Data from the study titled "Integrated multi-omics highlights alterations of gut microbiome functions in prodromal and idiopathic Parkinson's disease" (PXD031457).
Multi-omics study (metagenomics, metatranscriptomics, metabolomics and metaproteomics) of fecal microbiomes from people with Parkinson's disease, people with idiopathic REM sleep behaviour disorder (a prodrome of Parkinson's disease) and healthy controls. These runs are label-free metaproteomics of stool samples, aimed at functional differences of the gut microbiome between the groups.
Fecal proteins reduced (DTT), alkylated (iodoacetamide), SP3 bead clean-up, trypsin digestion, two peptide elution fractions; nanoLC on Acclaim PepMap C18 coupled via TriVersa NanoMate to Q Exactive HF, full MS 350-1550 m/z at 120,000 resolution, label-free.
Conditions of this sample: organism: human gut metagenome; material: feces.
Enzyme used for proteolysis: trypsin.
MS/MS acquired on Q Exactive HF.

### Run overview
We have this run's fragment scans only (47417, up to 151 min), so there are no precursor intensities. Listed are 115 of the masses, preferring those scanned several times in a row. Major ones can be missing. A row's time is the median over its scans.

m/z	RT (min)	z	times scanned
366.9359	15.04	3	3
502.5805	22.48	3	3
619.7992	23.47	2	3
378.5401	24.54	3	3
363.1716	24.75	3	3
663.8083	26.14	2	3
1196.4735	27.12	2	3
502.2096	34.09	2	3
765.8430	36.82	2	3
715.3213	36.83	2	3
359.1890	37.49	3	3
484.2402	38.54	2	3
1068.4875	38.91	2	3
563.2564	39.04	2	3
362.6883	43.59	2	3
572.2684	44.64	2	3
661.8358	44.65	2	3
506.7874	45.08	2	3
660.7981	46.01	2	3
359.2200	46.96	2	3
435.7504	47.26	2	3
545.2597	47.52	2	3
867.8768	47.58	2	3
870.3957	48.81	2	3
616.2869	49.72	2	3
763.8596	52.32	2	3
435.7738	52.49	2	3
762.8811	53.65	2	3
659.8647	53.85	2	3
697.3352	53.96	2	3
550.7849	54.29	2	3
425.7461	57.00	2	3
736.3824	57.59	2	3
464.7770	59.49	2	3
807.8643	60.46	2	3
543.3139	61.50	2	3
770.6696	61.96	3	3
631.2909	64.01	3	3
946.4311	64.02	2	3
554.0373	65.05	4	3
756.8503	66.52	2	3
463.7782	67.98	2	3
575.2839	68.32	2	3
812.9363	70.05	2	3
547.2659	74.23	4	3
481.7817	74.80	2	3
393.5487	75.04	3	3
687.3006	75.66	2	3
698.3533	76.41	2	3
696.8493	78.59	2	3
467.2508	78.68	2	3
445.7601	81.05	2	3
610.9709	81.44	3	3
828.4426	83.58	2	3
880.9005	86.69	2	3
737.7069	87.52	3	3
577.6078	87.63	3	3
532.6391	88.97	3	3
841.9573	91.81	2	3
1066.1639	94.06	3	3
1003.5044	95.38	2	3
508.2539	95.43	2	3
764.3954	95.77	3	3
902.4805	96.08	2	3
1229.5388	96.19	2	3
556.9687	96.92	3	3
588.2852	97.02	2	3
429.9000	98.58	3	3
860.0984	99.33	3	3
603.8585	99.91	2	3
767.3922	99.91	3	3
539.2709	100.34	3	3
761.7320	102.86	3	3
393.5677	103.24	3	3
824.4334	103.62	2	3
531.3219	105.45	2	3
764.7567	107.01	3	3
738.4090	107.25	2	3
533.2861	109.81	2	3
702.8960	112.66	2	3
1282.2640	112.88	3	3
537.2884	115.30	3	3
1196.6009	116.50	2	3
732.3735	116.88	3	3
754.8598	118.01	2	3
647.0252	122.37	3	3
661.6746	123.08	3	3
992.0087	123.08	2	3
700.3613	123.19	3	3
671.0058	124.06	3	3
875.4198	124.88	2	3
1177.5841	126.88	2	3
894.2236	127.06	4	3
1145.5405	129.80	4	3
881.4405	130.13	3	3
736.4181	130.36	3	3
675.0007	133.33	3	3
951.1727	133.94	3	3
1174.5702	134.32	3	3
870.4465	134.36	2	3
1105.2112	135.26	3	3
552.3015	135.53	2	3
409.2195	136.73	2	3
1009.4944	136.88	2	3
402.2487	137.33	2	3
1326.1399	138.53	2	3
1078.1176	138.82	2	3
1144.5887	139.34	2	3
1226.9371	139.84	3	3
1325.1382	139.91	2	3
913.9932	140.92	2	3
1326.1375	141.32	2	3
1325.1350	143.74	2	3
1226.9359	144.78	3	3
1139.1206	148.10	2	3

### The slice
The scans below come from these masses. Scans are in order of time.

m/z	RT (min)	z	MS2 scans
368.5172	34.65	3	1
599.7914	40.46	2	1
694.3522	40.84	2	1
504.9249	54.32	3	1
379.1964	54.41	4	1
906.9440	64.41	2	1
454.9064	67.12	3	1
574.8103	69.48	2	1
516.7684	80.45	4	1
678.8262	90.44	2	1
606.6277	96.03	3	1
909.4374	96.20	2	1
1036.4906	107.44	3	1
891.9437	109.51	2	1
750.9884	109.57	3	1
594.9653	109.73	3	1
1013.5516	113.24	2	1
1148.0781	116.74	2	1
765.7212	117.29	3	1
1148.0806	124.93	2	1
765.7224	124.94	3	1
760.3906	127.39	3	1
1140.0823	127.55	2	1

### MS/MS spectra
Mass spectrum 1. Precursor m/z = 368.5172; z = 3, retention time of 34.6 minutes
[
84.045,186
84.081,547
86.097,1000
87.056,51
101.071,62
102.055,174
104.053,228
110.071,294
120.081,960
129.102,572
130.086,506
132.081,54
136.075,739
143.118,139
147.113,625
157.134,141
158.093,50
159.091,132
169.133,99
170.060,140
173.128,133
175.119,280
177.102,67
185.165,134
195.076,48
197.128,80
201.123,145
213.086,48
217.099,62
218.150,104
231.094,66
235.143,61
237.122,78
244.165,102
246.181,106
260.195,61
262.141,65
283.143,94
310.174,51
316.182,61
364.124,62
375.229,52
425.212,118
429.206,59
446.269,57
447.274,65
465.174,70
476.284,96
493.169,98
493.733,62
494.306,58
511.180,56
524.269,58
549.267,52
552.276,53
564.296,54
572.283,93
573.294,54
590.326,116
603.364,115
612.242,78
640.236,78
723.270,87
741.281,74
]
Sequence: VEEDHFTVK, probability 0.98
Marked peaks: 120.081 (imm F) | 147.113 (y_1) | 129.102 (y_1-H2O) | 84.081 (imm K-NH3) | 130.086 (y_1-NH3) | 110.071 (imm H) | 84.045 (imm E-H2O) | 102.055 (imm E) | 201.123 (a_2) | 246.181 (y_2) | 476.284 (y_4-H2O) | 493.733 (y_8-H2O++) | 316.182 (y_5++) | 429.206 (y_7-H2O++) | 494.306 (y_4) | 511.180 (int. EEDH) | 552.276 (p++)

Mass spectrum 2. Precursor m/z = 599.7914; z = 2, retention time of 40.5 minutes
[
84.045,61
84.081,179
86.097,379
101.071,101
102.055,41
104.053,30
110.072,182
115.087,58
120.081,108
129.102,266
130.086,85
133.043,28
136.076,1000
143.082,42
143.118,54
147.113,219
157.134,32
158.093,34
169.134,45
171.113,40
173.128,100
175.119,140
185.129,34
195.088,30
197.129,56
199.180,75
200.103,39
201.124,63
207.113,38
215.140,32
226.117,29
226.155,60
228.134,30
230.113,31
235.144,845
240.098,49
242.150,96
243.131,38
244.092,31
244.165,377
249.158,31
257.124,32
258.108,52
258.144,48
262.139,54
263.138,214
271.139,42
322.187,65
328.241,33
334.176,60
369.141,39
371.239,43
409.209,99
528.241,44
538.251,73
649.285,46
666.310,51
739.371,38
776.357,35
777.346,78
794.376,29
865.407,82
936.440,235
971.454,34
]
Sequence: YVAAQQEFDK, probability 0.99
Marked peaks: 136.076 (imm Y) | 235.144 (a_2) | 129.102 (y_1-H2O) | 936.440 (y_8) | 147.113 (y_1) | 263.138 (b_2) | 84.081 (imm K-NH3) | 120.081 (imm F) | 101.071 (imm Q) | 409.209 (y_3) | 242.150 (int. VAA) | 130.086 (y_1-NH3) | 865.407 (y_7) | 777.346 (y_6-NH3) | 538.251 (y_4) | 84.045 (imm E-H2O) | 334.176 (b_3) | 115.087 (int. AA-CO) | 262.139 (y_2) | 143.118 (int. VA-CO) | 258.108 (int. QE) | 666.310 (y_5) | 240.098 (int. QE-H2O) | 649.285 (y_5-NH3) | 271.139 (int. AAQ) | 143.082 (int. AA) | 102.055 (imm E) | 171.113 (int. VA) | 200.103 (int. AQ) | 776.357 (y_6-H2O) | 257.124 (int. QQ) | 230.113 (int. QE-CO) | 794.376 (y_6)

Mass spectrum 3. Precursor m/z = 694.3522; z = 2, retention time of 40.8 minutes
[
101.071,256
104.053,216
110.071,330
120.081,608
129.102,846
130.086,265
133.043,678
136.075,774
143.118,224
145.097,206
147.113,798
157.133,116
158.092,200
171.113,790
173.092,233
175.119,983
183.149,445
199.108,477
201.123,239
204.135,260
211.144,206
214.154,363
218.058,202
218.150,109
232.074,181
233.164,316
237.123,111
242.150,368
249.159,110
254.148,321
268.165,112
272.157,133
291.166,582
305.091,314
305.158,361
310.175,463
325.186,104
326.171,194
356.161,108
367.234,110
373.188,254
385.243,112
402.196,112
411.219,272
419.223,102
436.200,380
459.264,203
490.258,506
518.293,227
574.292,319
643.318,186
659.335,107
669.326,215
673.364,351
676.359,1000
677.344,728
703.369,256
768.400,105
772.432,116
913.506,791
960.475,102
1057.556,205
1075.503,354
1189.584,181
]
Sequence: VAC(+57.02)GSPLNAAQTAK, probability 0.99
Marked peaks: 129.102 (y_1-H2O) | 147.113 (y_1) | 913.506 (y_9) | 171.113 (b_2) | 133.043 (imm C(cam)) | 130.086 (y_1-NH3) | 101.071 (imm Q) | 703.369 (y_7) | 201.123 (y_2-NH3) | 518.293 (y_5) | 143.118 (a_2) | 1057.556 (y_11) | 218.150 (y_2)

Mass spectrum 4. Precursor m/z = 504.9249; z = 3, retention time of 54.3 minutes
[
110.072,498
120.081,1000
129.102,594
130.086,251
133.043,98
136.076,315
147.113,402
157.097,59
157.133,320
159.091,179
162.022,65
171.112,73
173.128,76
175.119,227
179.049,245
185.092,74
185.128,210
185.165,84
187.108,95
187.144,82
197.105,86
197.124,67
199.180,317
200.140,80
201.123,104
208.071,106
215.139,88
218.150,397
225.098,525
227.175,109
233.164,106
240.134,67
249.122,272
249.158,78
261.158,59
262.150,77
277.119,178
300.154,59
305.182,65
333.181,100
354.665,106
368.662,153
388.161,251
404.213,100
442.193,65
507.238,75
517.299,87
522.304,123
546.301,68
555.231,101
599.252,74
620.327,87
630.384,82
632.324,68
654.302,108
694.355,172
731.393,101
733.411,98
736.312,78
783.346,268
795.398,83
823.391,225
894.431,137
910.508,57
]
Sequence: SHYPNHFIIADAK, probability 0.99
Marked peaks: 120.081 (imm F) | 129.102 (y_1-H2O) | 225.098 (b_2) | 110.072 (imm H) | 147.113 (y_1) | 218.150 (y_2) | 157.133 (int. IA-CO) | 199.180 (int. II-CO) | 136.076 (imm Y) | 388.161 (b_3) | 130.086 (y_1-NH3) | 185.128 (int. IA) | 368.662 (b_6++) | 227.175 (int. II) | 233.164 (int. FI-CO) | 201.123 (y_2-NH3) | 404.213 (y_4) | 333.181 (y_3) | 517.299 (y_5) | 197.105 (a_2) | 630.384 (y_6) | 200.140 (y_2-H2O) | 736.312 (b_6) | 599.252 (b_5) | 442.193 (b_7++) | 261.158 (int. FI) | 300.154 (int. IAD)

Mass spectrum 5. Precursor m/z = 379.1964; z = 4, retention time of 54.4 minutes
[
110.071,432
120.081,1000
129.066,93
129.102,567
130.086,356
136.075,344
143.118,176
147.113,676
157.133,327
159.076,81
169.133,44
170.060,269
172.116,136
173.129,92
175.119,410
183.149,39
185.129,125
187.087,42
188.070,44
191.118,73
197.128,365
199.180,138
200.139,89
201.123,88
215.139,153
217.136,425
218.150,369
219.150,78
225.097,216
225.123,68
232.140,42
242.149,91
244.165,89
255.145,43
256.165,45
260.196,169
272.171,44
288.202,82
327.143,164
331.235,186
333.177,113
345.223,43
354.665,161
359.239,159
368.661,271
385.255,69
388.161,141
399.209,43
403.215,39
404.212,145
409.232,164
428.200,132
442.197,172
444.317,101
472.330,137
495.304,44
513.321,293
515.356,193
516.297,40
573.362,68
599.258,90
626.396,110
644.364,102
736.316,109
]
Sequence: SHYPNHFIIADAK at M+1, probability 0.99
Marked peaks: 120.081 (imm F) | 147.113 (y_1) | 129.102 (y_1-H2O) | 110.071 (imm H) | 218.150 (y_2) | 130.086 (y_1-NH3) | 136.075 (imm Y) | 157.133 (int. IA-CO) | 368.661 (b_6++) | 225.097 (b_2) | 442.197 (b_7++) | 404.212 (y_4) | 388.161 (b_3) | 185.129 (int. IA) | 333.177 (y_3) | 736.316 (b_6) | 599.258 (b_5) | 200.139 (y_2-H2O) | 201.123 (y_2-NH3)

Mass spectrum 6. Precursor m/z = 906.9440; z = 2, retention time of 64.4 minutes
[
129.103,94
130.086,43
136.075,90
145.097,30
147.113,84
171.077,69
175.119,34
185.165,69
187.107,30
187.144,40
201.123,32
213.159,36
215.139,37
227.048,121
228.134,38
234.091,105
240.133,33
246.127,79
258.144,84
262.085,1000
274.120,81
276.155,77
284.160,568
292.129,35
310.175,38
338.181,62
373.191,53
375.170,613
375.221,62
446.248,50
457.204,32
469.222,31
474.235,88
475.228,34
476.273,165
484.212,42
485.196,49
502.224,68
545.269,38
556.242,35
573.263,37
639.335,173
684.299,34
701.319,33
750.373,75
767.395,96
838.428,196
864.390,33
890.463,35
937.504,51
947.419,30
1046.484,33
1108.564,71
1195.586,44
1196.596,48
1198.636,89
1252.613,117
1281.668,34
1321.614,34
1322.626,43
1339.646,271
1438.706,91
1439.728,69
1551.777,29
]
Sequence: TC(+57.02)LVSGSGNVAQYTVEK, probability 0.99
Marked peaks: 262.085 (b_2) | 375.170 (b_3) | 1339.646 (y_13) | 838.428 (y_7) | 639.335 (y_5) | 476.273 (y_4) | 1252.613 (y_12) | 234.091 (a_2) | 767.395 (y_6) | 129.103 (y_1-H2O) | 1438.706 (y_14) | 136.075 (imm Y) | 474.235 (b_4) | 147.113 (y_1) | 258.144 (y_2-H2O) | 274.120 (int. C(+57.02)L) | 246.127 (int. C(+57.02)L-CO) | 276.155 (y_2) | 750.373 (y_6-NH3) | 1108.564 (y_10) | 185.165 (int. LV-CO) | 375.221 (y_3) | 373.191 (int. C(+57.02)LV) | 937.504 (y_8) | 1196.596 (y_11 isotope) | 1195.586 (y_11) | 130.086 (y_1-NH3) | 1322.626 (y_13-NH3) | 213.159 (int. LV) | 292.129 (int. QY) | 1321.614 (y_13-H2O) | 1046.484 (b_11) | 201.123 (int. TV) | 187.107 (int. VS) | 1551.777 (y_15)

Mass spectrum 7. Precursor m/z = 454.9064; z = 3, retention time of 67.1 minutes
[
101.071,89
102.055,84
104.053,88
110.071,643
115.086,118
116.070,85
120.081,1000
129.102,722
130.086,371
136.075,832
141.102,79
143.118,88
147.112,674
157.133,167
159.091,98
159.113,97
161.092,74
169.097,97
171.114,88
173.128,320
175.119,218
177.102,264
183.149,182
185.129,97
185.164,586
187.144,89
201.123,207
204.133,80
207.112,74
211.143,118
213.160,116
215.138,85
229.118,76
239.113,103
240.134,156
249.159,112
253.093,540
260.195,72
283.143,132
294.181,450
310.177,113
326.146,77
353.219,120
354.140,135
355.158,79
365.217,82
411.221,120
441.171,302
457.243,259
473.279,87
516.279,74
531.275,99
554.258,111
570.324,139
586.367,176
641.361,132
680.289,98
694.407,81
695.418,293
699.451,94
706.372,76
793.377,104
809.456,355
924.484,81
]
Sequence: ISTHDPAALYFK, probability 0.99
Marked peaks: 120.081 (imm F) | 136.075 (imm Y) | 129.102 (y_1-H2O) | 147.112 (y_1) | 110.071 (imm H) | 253.093 (int. HD) | 294.181 (y_2) | 130.086 (y_1-NH3) | 809.456 (y_7) | 173.128 (a_2) | 441.171 (int. STHD) | 457.243 (y_3) | 201.123 (b_2) | 157.133 (int. AL-CO) | 240.134 (int. PAA) | 570.324 (y_4) | 354.140 (int. THD) | 641.361 (y_5) | 353.219 (int. PAAL) | 554.258 (b_5) | 793.377 (b_8) | 239.113 (int. TH) | 531.275 (y_9++) | 169.097 (int. PA) | 185.129 (int. AL) | 924.484 (y_8) | 141.102 (int. PA-CO) | 355.158 (int. DPAA) | 326.146 (int. STH) | 516.279 (int. PAALY)

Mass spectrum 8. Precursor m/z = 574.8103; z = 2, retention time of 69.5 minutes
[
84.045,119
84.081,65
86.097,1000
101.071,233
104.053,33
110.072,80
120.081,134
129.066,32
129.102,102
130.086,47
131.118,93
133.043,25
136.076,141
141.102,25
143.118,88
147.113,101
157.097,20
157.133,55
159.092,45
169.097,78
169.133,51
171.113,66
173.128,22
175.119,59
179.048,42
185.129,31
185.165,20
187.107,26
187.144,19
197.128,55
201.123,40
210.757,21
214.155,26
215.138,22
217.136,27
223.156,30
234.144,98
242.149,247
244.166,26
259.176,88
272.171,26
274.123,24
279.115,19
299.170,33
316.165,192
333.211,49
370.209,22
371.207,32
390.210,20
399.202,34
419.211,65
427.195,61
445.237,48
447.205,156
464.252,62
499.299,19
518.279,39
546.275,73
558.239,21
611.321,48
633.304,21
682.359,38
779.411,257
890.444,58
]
Sequence: AGLQPAFMVSK, probability 0.99
Marked peaks: 86.097 (imm L/I) | 779.411 (y_7) | 242.149 (b_3) | 101.071 (a_2) | 316.165 (int. PAF) | 447.205 (int. PAFM) | 120.081 (imm F) | 84.045 (imm Q-NH3) | 129.102 (y_1-H2O) | 147.113 (y_1) | 234.144 (y_2) | 143.118 (int. GL-CO) | 169.097 (int. PA) | 546.275 (int. PAFMV) | 171.113 (int. GL) | 84.081 (imm K-NH3) | 464.252 (y_4) | 890.444 (y_8-NH3) | 333.211 (y_3) | 611.321 (y_5) | 445.237 (y_8-H2O++) | 130.086 (y_1-NH3) | 682.359 (y_6) | 299.170 (int. GLQ) | 104.053 (imm M) | 129.066 (b_2) | 187.107 (int. VS) | 214.155 (a_3) | 141.102 (int. PA-CO) | 370.209 (b_4) | 633.304 (int. PAFMVS) | 390.210 (y_7++) | 279.115 (int. FM)

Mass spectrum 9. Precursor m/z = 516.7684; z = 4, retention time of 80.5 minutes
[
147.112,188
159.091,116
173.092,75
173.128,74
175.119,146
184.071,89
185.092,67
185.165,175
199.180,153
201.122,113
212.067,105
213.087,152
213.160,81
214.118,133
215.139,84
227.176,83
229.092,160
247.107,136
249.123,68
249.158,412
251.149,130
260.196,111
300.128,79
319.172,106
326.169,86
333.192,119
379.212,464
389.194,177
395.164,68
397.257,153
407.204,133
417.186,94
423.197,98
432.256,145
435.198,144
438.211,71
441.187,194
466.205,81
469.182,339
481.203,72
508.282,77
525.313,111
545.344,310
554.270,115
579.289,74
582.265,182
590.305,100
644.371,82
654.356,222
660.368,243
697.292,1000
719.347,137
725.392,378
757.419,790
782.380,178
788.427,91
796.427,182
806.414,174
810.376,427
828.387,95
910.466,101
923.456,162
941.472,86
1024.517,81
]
Sequence: EYGHIDILVNNAAEQHLK, probability 0.99
Marked peaks: 697.292 (b_6-H2O) | 810.376 (b_7-H2O) | 725.392 (y_6) | 469.182 (b_4-H2O) | 654.356 (y_5) | 147.112 (y_1) | 582.265 (b_5-H2O) | 796.427 (y_7) | 923.456 (b_8-H2O) | 397.257 (y_3) | 260.196 (y_2) | 525.313 (y_4) | 910.466 (y_8) | 423.197 (int. GHID) | 828.387 (b_7) | 941.472 (b_8) | 466.205 (int. AEQH) | 1024.517 (y_9) | 300.128 (int. NNA) | 508.282 (y_4-NH3) | 395.164 (int. EQH)

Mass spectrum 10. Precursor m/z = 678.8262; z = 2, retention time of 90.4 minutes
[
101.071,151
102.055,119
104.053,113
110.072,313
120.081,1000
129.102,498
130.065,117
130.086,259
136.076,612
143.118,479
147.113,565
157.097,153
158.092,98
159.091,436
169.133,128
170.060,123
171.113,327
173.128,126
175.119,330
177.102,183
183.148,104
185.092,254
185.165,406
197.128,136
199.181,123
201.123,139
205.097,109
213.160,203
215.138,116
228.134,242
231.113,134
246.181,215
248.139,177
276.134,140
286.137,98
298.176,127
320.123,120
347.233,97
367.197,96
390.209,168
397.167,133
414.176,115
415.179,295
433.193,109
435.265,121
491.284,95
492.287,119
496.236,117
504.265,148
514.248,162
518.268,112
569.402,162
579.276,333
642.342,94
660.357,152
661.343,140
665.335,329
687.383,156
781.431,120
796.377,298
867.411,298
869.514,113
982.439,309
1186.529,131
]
Sequence: GLGFDAMFQGTGR, probability 0.90
Marked peaks: 120.081 (imm F) | 143.118 (a_2) | 175.119 (y_1) | 665.335 (y_6) | 171.113 (b_2) | 982.439 (y_9) | 796.377 (y_7) | 867.411 (y_8) | 228.134 (b_3) | 390.209 (y_4) | 101.071 (imm Q) | 1186.529 (y_11) | 320.123 (int. GFD) | 104.053 (imm M) | 518.268 (y_5) | 158.092 (y_1-NH3)

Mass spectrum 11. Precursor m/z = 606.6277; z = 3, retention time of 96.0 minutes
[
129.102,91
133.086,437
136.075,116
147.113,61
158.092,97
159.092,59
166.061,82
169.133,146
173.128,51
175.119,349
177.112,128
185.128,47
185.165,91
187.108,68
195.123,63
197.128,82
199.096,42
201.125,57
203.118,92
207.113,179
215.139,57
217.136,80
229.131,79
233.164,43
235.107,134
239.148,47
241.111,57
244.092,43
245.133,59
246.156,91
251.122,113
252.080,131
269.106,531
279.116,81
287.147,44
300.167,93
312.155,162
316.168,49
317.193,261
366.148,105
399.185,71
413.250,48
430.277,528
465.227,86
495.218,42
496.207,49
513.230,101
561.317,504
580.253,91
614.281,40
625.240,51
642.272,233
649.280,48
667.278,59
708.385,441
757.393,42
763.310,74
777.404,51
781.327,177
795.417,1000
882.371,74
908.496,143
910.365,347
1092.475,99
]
Sequence: MHPVDSNELSFMLAAR, probability 0.99
Marked peaks: 795.417 (y_7) | 269.106 (b_2) | 430.277 (y_4) | 561.317 (y_5) | 708.385 (y_6) | 175.119 (y_1) | 910.365 (b_8) | 317.193 (y_3) | 642.272 (int. PVDSNE) | 207.113 (int. SF-CO) | 781.327 (b_7) | 312.155 (int. PVD) | 169.133 (int. PV-CO) | 908.496 (y_8) | 235.107 (int. SF) | 251.122 (int. FM-CO) | 366.148 (int. SFM) | 513.230 (int. PVDSN) | 1092.475 (b_10-H2O) | 158.092 (y_1-NH3) | 300.167 (y_3-NH3) | 246.156 (y_2) | 580.253 (b_5) | 465.227 (b_4) | 197.128 (int. PV) | 279.116 (int. FM) | 217.136 (int. ML-CO) | 229.131 (y_2-NH3) | 882.371 (a_8) | 399.185 (int. PVDS) | 245.133 (int. ML) | 241.111 (a_2) | 201.125 (int. LS) | 173.128 (int. LS-CO) | 777.404 (y_7-H2O) | 316.168 (int. MLA) | 649.280 (b_6-H2O) | 413.250 (y_4-NH3) | 185.128 (int. LA) | 244.092 (int. NE)

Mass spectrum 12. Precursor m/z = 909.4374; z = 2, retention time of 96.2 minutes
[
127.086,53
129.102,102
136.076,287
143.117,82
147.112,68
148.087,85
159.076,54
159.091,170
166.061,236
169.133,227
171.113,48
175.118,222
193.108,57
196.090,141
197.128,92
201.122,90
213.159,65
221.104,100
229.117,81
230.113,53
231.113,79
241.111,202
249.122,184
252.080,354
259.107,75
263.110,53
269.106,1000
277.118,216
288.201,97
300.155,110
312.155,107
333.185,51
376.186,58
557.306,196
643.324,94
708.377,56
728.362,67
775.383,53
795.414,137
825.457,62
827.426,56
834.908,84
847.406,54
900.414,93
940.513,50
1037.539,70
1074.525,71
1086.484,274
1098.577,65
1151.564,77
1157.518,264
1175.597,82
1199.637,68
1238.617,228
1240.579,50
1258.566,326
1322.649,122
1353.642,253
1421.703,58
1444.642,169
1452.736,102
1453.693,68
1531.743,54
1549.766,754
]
Same neutral mass as scan 11, at another charge and at about the same time. Recurring here: scan 11's b_2, y_1, y_6 and y_7.
Sequence: MHPVDSNELSFMLAAR, probability 0.99
Marked peaks: 269.106 (b_2) | 1549.766 (y_14) | 1353.642 (y_12) | 1238.617 (y_11) | 175.118 (y_1) | 241.111 (a_2) | 795.414 (y_7) | 312.155 (int. PVD) | 834.908 (y_15-H2O++) | 1037.539 (y_9) | 708.377 (y_6) | 1531.743 (y_14-H2O) | 775.383 (y_14++)

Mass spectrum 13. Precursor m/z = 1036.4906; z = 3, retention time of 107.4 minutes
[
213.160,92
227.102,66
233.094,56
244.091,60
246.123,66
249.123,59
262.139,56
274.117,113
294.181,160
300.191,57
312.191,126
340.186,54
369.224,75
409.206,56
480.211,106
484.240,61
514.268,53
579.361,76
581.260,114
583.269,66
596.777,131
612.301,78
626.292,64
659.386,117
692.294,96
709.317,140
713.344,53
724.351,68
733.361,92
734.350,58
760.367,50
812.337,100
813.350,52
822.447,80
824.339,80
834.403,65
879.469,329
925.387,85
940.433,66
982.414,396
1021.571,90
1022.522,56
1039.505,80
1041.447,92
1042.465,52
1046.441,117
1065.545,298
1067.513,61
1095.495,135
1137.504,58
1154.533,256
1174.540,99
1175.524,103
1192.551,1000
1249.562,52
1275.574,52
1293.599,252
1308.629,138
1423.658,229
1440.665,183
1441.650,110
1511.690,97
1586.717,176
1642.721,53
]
Sequence: LPENENDKVDPLTMAFTPLGTDQTSMDK, probability 0.99
Marked peaks: 1192.551 (y_11) | 982.414 (y_9) | 1154.533 (b_10) | 1293.599 (y_12) | 1423.658 (b_26++) | 1440.665 (y_13) | 709.317 (y_6) | 1095.495 (y_10) | 596.777 (y_11++) | 312.191 (a_3) | 581.260 (y_5) | 480.211 (y_4) | 1175.524 (y_11-NH3) | 812.337 (b_7) | 1174.540 (y_11-H2O) | 1511.690 (y_14) | 692.294 (y_6-NH3) | 733.361 (b_13++) | 925.387 (y_8) | 1039.505 (b_9) | 824.339 (y_7) | 612.301 (int. PLGTDQ) | 724.351 (b_13-H2O++) | 940.433 (b_8) | 583.269 (b_5) | 227.102 (int. PE) | 834.403 (b_15++) | 626.292 (b_11++) | 484.240 (int. PLGTD) | 244.091 (int. EN) | 249.123 (int. FT) | 1137.504 (b_10-NH3) | 233.094 (int. TM) | 262.139 (y_2) | 340.186 (b_3) | 1642.721 (y_15) | 514.268 (int. PLTMA) | 1275.574 (y_12-H2O) | 813.350 (y_15-NH3++)

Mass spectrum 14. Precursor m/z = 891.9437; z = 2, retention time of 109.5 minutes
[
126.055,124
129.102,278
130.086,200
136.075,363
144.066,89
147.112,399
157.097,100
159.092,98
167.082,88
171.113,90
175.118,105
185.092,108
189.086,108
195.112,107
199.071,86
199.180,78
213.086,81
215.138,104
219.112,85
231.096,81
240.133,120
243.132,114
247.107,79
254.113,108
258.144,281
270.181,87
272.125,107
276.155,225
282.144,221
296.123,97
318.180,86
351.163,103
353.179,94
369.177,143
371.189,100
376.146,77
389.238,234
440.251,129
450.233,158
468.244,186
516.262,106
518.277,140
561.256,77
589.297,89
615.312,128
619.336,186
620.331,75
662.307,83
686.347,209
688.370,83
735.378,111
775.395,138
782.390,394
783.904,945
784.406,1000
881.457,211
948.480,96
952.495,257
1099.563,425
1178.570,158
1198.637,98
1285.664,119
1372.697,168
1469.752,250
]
Sequence: DTPPSSVFAVYTELEK, probability 0.99
Marked peaks: 784.406 (y_14++ isotope) | 783.904 (y_14++) | 1099.563 (y_9) | 147.112 (y_1) | 782.390 (y_6) | 136.075 (imm Y) | 258.144 (y_2-H2O) | 129.102 (y_1-H2O) | 952.495 (y_8) | 1469.752 (y_13) | 389.238 (y_3) | 276.155 (y_2) | 282.144 (int. PPS) | 881.457 (y_7) | 130.086 (y_1-NH3) | 468.244 (y_8-NH3++) | 1372.697 (y_12) | 369.177 (int. PPSS) | 518.277 (y_4) | 775.395 (y_14-NH3++) | 615.312 (int. PPSSVF) | 1285.664 (y_11) | 243.132 (int. EL) | 735.378 (y_13++) | 189.086 (a_2) | 254.113 (int. PSS-H2O) | 185.092 (int. PS) | 272.125 (int. PSS) | 195.112 (int. PP) | 215.138 (int. EL-CO) | 371.189 (int. PSSV) | 157.097 (int. PS-CO) | 1198.637 (y_10) | 296.123 (b_3-H2O) | 171.113 (int. AV) | 589.297 (int. PSSVFA) | 167.082 (int. PS-H2O) | 318.180 (int. VFA) | 199.071 (b_2-H2O) | 219.112 (int. FA) | 213.086 (int. TE-H2O) | 231.096 (int. TE)

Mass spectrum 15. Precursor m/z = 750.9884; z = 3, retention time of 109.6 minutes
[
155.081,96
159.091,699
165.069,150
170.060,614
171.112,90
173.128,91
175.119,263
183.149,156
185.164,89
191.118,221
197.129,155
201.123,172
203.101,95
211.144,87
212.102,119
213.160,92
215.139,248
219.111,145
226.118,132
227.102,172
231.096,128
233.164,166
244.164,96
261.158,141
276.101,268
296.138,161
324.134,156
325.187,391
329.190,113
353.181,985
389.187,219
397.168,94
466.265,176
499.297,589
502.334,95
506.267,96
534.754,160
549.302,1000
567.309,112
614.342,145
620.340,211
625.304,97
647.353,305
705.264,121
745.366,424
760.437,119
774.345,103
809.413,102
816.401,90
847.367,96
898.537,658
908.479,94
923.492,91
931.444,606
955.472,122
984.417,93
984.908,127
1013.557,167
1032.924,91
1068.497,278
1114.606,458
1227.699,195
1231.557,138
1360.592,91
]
Sequence: WPGGC(+57.02)FADEYHWMDGIGPR, probability 0.99
Marked peaks: 159.091 (imm W) | 931.444 (y_8) | 499.297 (y_5) | 745.366 (y_7) | 325.187 (int. GIGP) | 1068.497 (y_9) | 175.119 (y_1) | 534.754 (y_9++) | 1231.557 (y_10) | 705.264 (b_6) | 212.102 (int. PGG) | 329.190 (y_3) | 847.367 (y_14++) | 984.417 (y_17++) | 1360.592 (y_11) | 1032.924 (y_18++)

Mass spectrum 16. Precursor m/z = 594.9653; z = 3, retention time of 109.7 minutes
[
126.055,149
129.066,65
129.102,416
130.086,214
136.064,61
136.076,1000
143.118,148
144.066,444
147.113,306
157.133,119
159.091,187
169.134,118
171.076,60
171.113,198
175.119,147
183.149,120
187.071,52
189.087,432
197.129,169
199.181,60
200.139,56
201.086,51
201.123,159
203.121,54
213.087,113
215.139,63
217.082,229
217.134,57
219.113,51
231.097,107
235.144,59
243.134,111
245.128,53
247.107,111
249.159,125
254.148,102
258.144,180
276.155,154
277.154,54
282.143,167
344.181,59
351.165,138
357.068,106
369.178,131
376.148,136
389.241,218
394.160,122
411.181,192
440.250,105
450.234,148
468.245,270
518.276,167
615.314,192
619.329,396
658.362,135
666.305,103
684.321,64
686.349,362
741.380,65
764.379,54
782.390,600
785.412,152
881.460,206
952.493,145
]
The same neutral mass as scan 14, in a different charge state and at about the same time. Recurring here: that scan's y_1, y_2, y_3, y_4, y_6, y_7 and y_8.
Sequence: DTPPSSVFAVYTELEK, probability 0.99
Marked peaks: 136.076 (imm Y) | 782.390 (y_6) | 189.087 (a_2) | 129.102 (y_1-H2O) | 619.329 (y_5) | 147.113 (y_1) | 468.245 (y_8-NH3++) | 217.082 (b_2) | 389.241 (y_3) | 130.086 (y_1-NH3) | 881.460 (y_7) | 171.113 (int. AV) | 411.181 (b_4) | 615.314 (int. PPSSVF) | 258.144 (y_2-H2O) | 518.276 (y_4) | 282.143 (int. PPS) | 276.155 (y_2) | 143.118 (int. AV-CO) | 952.493 (y_8) | 376.148 (int. YTE-H2O) | 369.178 (int. PPSS) | 394.160 (int. YTE) | 213.087 (int. TE-H2O) | 243.134 (int. EL) | 231.097 (int. TE) | 666.305 (b_7-H2O) | 684.321 (b_7) | 215.139 (int. EL-CO) | 344.181 (int. TEL) | 764.379 (y_6-H2O) | 219.113 (int. FA)

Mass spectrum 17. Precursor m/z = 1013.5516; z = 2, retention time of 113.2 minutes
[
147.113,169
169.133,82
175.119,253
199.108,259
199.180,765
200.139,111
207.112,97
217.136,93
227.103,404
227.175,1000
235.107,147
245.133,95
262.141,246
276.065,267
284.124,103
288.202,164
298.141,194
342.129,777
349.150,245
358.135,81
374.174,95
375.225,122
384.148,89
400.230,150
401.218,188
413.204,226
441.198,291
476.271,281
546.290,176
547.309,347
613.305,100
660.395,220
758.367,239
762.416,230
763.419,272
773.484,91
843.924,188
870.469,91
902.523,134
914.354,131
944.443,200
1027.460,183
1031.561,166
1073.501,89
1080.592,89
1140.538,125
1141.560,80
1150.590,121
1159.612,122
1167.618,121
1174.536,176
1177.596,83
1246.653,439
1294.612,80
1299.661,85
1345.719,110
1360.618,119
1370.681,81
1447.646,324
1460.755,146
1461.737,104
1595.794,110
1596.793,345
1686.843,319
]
Sequence: ILLPEDVSQEELLATIDK, probability 0.99
Marked peaks: 227.175 (b_2) | 342.129 (int. PED) | 199.180 (a_2) | 1246.653 (y_11) | 547.309 (y_5) | 1686.843 (y_15) | 441.198 (int. PEDV) | 476.271 (y_4) | 262.141 (y_2) | 660.395 (y_6) | 843.924 (y_15++) | 147.113 (y_1) | 1031.561 (y_9) | 1460.755 (y_13) | 902.523 (y_8) | 375.225 (y_3) | 1159.612 (y_10) | 1345.719 (y_12) | 773.484 (y_7)

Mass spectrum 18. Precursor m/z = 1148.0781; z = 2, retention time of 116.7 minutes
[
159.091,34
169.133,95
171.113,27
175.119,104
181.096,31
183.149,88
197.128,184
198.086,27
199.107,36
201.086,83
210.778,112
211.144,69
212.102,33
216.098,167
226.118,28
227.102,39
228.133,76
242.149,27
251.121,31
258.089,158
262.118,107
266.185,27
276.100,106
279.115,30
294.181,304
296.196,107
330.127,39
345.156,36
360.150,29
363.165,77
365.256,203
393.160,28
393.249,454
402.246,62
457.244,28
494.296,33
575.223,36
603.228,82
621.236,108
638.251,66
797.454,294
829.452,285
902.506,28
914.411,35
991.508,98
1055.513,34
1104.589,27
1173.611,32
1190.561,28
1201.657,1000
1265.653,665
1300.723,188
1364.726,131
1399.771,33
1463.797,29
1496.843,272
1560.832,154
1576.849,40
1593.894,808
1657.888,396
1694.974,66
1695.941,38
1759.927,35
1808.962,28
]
Sequence: GSMFNTPPVVPIYTLM(+15.99)ENLR, probability 0.90
Marked peaks: 1201.657 (y_10-CH4SO) | 1593.894 (y_14-CH4SO) | 1265.653 (y_10) | 393.249 (int. PPVV) | 1657.888 (y_14) | 294.181 (int. PPV) | 797.454 (y_14-CH4SO++) | 829.452 (y_14++) | 1496.843 (y_13-CH4SO) | 1300.723 (y_11-CH4SO) | 258.089 (b_3-H2O) | 1560.832 (y_13) | 1364.726 (y_11) | 621.236 (b_6-NH3) | 296.196 (int. PVV) | 276.100 (b_3) | 175.119 (y_1) | 363.165 (int. FNT) | 638.251 (b_6) | 402.246 (y_3) | 345.156 (int. FNT-H2O) | 914.411 (b_9-NH3) | 1055.513 (y_8) | 1463.797 (y_12) | 393.160 (int. MFN)

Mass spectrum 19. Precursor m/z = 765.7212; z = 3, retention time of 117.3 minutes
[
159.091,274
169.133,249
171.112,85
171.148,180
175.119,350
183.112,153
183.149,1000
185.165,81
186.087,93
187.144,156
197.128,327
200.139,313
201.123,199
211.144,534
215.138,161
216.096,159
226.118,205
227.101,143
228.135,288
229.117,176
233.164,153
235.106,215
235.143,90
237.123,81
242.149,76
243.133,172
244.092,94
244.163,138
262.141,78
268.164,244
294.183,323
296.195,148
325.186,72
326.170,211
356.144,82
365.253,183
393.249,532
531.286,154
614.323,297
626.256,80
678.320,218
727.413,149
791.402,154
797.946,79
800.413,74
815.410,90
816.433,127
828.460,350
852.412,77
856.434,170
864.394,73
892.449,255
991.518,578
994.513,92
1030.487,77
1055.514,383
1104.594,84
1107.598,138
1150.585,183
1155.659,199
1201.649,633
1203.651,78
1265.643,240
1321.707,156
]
Same neutral mass as scan 18, at another charge. Recurring here: that scan's y_1, y_8 and y_10.
Sequence: GSMFNTPPVVPIYTLM(+15.99)ENLR, probability 0.90
Marked peaks: 1201.649 (y_10-CH4SO) | 991.518 (y_8-CH4SO) | 1055.514 (y_8) | 175.119 (y_1) | 614.323 (y_5-CH4SO) | 892.449 (y_7) | 1265.643 (y_10) | 678.320 (y_5) | 1150.585 (y_9-H2O) | 791.402 (y_6) | 531.286 (y_4) | 1104.594 (y_9-CH4SO) | 1030.487 (b_10)

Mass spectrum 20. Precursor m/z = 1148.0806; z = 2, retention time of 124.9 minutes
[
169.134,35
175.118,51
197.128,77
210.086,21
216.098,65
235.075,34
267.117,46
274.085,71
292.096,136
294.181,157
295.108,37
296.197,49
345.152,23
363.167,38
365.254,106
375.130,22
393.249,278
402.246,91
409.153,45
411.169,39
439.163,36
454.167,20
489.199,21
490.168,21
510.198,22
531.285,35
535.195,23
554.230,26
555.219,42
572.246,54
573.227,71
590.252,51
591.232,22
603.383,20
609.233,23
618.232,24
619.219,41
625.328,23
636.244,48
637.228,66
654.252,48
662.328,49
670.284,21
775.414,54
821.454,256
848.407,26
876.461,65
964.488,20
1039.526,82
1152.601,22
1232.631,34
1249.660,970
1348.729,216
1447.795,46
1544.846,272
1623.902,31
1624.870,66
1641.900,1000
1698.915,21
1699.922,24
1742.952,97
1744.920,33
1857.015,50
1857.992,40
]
Sequence: GSM(+15.99)FNTPPVVPIYTLMENLR, probability 0.99
Marked peaks: 1641.900 (y_14) | 1249.660 (y_10) | 393.249 (int. PPVV) | 1544.846 (y_13) | 821.454 (y_14++) | 1348.729 (y_11) | 294.181 (int. PPV) | 292.096 (b_3) | 1742.952 (y_15) | 402.246 (y_3) | 1039.526 (y_8) | 197.128 (int. PV) | 274.085 (b_3-H2O) | 1624.870 (y_14-NH3) | 637.228 (b_6-NH3) | 876.461 (y_7) | 216.098 (int. NT) | 775.414 (y_6) | 590.252 (b_6-CH4SO) | 175.118 (y_1) | 662.328 (y_5) | 296.197 (int. PVV) | 654.252 (b_6) | 636.244 (b_6-H2O) | 267.117 (int. M(+15.99)F-CO) | 1447.795 (y_12) | 409.153 (int. M(+15.99)FN) | 411.169 (a_4) | 363.167 (int. FNT) | 295.108 (int. M(+15.99)F) | 439.163 (b_4) | 169.134 (int. PV-CO) | 531.285 (y_4) | 235.075 (int. SM(+15.99)) | 1232.631 (y_10-NH3) | 1623.902 (y_14-H2O) | 535.195 (b_5-H2O) | 625.328 (y_10++) | 375.130 (int. MEN) | 1152.601 (y_9) | 510.198 (int. M(+15.99)FNT) | 603.383 (int. PPVVPI)

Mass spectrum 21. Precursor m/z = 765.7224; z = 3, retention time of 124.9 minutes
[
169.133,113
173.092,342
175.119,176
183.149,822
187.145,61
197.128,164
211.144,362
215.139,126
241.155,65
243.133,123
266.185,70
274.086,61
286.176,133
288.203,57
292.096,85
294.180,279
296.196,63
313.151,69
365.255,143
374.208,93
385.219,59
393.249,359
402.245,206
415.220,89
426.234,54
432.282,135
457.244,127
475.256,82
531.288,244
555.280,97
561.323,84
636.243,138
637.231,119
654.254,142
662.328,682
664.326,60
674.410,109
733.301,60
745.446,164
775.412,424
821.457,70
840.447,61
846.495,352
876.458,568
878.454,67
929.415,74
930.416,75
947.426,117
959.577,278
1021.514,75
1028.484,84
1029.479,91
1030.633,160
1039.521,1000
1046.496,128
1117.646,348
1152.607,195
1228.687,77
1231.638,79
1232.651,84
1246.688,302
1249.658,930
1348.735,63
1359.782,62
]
The same neutral mass as scan 20, at another charge and at about the same time. Shared peaks include that scan's y_5, y_6, y_7, y_8, y_9, y_10, y_11 and y_14++.
Sequence: GSM(+15.99)FNTPPVVPIYTLMENLR, probability 0.99
Marked peaks: 1039.521 (y_8) | 1249.658 (y_10) | 183.149 (int. PI-CO) | 662.328 (y_5) | 876.458 (y_7) | 775.412 (y_6) | 211.144 (int. PI) | 393.249 (int. PPVV) | 294.180 (int. PPV) | 531.288 (y_4) | 402.245 (y_3) | 1152.607 (y_9) | 175.119 (y_1) | 197.128 (int. PV) | 654.254 (b_6) | 636.243 (b_6-H2O) | 1046.496 (b_10) | 215.139 (int. TL) | 637.231 (b_6-NH3) | 947.426 (b_9) | 169.133 (int. PV-CO) | 374.208 (int. PIY) | 1029.479 (b_10-H2O isotope) | 292.096 (b_3) | 1028.484 (b_10-H2O) | 1232.651 (y_10-H2O isotope) | 475.256 (int. PIYT) | 1231.638 (y_10-H2O) | 1021.514 (y_8-H2O) | 930.416 (b_9-H2O isotope) | 929.415 (b_9-H2O) | 821.457 (y_14++) | 313.151 (int. NTP) | 296.196 (int. PVV) | 1348.735 (y_11) | 274.086 (b_3-H2O) | 187.145 (int. TL-CO) | 733.301 (b_7-H2O) | 385.219 (y_3-NH3) | 288.203 (y_2)
Probable co-eluting peptide: TAIESALTALETALK/2 at m/z 766.43, with 173.092 (b_2) | 286.176 (b_3) | 415.220 (b_4) | 432.282 (y_4) | 561.323 (y_5) | 674.410 (y_6) | 745.446 (y_7) | 846.495 (y_8) | 959.577 (y_9) | 1117.646 (y_11) | 1246.688 (y_12)

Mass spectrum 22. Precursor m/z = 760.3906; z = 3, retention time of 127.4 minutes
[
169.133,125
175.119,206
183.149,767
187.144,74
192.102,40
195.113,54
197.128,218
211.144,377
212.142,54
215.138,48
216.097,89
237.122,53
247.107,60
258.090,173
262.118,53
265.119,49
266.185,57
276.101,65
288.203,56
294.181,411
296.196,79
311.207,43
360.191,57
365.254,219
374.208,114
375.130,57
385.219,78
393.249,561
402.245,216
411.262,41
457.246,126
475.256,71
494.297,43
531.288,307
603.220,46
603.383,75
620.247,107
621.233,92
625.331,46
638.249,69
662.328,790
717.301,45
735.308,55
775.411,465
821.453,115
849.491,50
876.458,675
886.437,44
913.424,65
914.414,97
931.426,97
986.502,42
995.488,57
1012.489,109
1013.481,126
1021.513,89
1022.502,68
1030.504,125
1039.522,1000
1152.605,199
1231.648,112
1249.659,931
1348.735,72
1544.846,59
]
Against scan 18, this peptide measures about 15.99 Da lighter. The peaks in common include that scan's b_3, y_1 and y_3. Shifted by that mass, divided by the ion's charge: that scan's y_8 to 1039.522, y_10 to 1249.659, y_11 to 1348.735, y_13 to 1544.846, y_14++ to 821.453.
Sequence: GSMFNTPPVVPIYTLMENLR, probability 0.99
Marked peaks: 1039.522 (y_8) | 1249.659 (y_10) | 662.328 (y_5) | 183.149 (int. PI-CO) | 876.458 (y_7) | 393.249 (int. PPVV) | 775.411 (y_6) | 294.181 (int. PPV) | 211.144 (int. PI) | 531.288 (y_4) | 197.128 (int. PV) | 402.245 (y_3) | 175.119 (y_1) | 1152.605 (y_9) | 258.090 (b_3-H2O) | 1013.481 (b_10-NH3) | 169.133 (int. PV-CO) | 1030.504 (b_10) | 821.453 (y_14++) | 374.208 (int. PIY) | 1231.648 (y_10-H2O) | 1012.489 (b_10-H2O) | 620.247 (b_6-H2O) | 931.426 (b_9) | 914.414 (b_9-NH3) | 621.233 (b_6-NH3) | 216.097 (int. NT) | 1021.513 (y_8-H2O) | 296.196 (int. PVV) | 385.219 (y_3-NH3) | 603.383 (int. PPVVPI) | 187.144 (int. TL-CO) | 1348.735 (y_11) | 475.256 (int. PIYT) | 1022.502 (y_8-NH3) | 913.424 (b_9-H2O) | 276.101 (b_3) | 247.107 (int. YT-H2O) | 1544.846 (y_13) | 375.130 (int. MEN) | 288.203 (y_2) | 735.308 (b_7) | 195.113 (int. PP) | 262.118 (int. FN) | 237.122 (int. YT-CO) | 265.119 (int. YT) | 215.138 (int. TL) | 625.331 (y_10++) | 717.301 (b_7-H2O)

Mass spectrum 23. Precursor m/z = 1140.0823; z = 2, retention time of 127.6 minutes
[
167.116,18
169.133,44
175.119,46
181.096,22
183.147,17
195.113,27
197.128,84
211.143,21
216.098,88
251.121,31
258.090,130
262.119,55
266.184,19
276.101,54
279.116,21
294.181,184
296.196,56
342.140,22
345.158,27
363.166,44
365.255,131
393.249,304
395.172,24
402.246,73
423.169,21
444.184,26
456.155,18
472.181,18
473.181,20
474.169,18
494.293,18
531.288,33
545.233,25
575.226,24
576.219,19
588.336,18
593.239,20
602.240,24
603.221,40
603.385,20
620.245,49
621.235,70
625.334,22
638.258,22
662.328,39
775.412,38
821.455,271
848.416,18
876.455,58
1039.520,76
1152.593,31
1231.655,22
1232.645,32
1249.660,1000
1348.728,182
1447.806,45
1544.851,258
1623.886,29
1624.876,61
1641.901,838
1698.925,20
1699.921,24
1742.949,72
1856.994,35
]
The same neutral mass as scan 22, at another charge and at about the same time. The peaks in common include that scan's y_6, y_7, y_8, y_10, y_10++, y_11, y_13 and y_14++.
Sequence: GSMFNTPPVVPIYTLMENLR, probability 0.99
Marked peaks: 1249.660 (y_10) | 1641.901 (y_14) | 393.249 (int. PPVV) | 821.455 (y_14++) | 1544.851 (y_13) | 294.181 (int. PPV) | 1348.728 (y_11) | 258.090 (b_3-H2O) | 216.098 (int. NT) | 197.128 (int. PV) | 1039.520 (y_8) | 402.246 (y_3) | 1742.949 (y_15) | 621.235 (b_6-NH3) | 1624.876 (y_14-NH3) | 876.455 (y_7) | 296.196 (int. PVV) | 262.119 (int. FN) | 276.101 (b_3) | 620.245 (b_6-H2O) | 175.119 (y_1) | 1447.806 (y_12) | 363.166 (int. FNT) | 169.133 (int. PV-CO) | 662.328 (y_5) | 775.412 (y_6) | 1856.994 (y_16) | 531.288 (y_4) | 251.121 (int. MF-CO) | 1623.886 (y_14-H2O) | 345.158 (int. FNT-H2O) | 195.113 (int. PP) | 395.172 (a_4) | 1231.655 (y_10-H2O) | 638.258 (b_6) | 625.334 (y_10++) | 423.169 (b_4) | 211.143 (int. PI) | 279.116 (int. MF) | 603.385 (int. PPVVPI) | 167.116 (int. PP-CO) | 588.336 (int. PIYTL) | 183.147 (int. PI-CO)

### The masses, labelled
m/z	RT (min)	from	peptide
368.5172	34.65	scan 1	VEEDHFTVK
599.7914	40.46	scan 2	YVAAQQEFDK
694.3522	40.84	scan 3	VAC(+57.02)GSPLNAAQTAK
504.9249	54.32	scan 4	SHYPNHFIIADAK
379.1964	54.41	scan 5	SHYPNHFIIADAK at M+1
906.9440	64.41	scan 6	TC(+57.02)LVSGSGNVAQYTVEK
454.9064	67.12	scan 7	ISTHDPAALYFK
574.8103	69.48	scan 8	AGLQPAFMVSK
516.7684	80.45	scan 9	EYGHIDILVNNAAEQHLK
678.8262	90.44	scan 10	GLGFDAMFQGTGR
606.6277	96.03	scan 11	MHPVDSNELSFMLAAR
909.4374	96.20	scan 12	MHPVDSNELSFMLAAR
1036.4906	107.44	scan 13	LPENENDKVDPLTMAFTPLGTDQTSMDK
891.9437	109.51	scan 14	DTPPSSVFAVYTELEK
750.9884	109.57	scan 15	WPGGC(+57.02)FADEYHWMDGIGPR
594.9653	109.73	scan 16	DTPPSSVFAVYTELEK
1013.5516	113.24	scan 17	ILLPEDVSQEELLATIDK
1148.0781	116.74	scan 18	GSMFNTPPVVPIYTLM(+15.99)ENLR
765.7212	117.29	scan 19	GSMFNTPPVVPIYTLM(+15.99)ENLR
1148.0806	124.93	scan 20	GSM(+15.99)FNTPPVVPIYTLMENLR
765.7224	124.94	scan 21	GSM(+15.99)FNTPPVVPIYTLMENLR
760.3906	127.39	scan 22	GSMFNTPPVVPIYTLMENLR
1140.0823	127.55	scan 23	GSMFNTPPVVPIYTLMENLR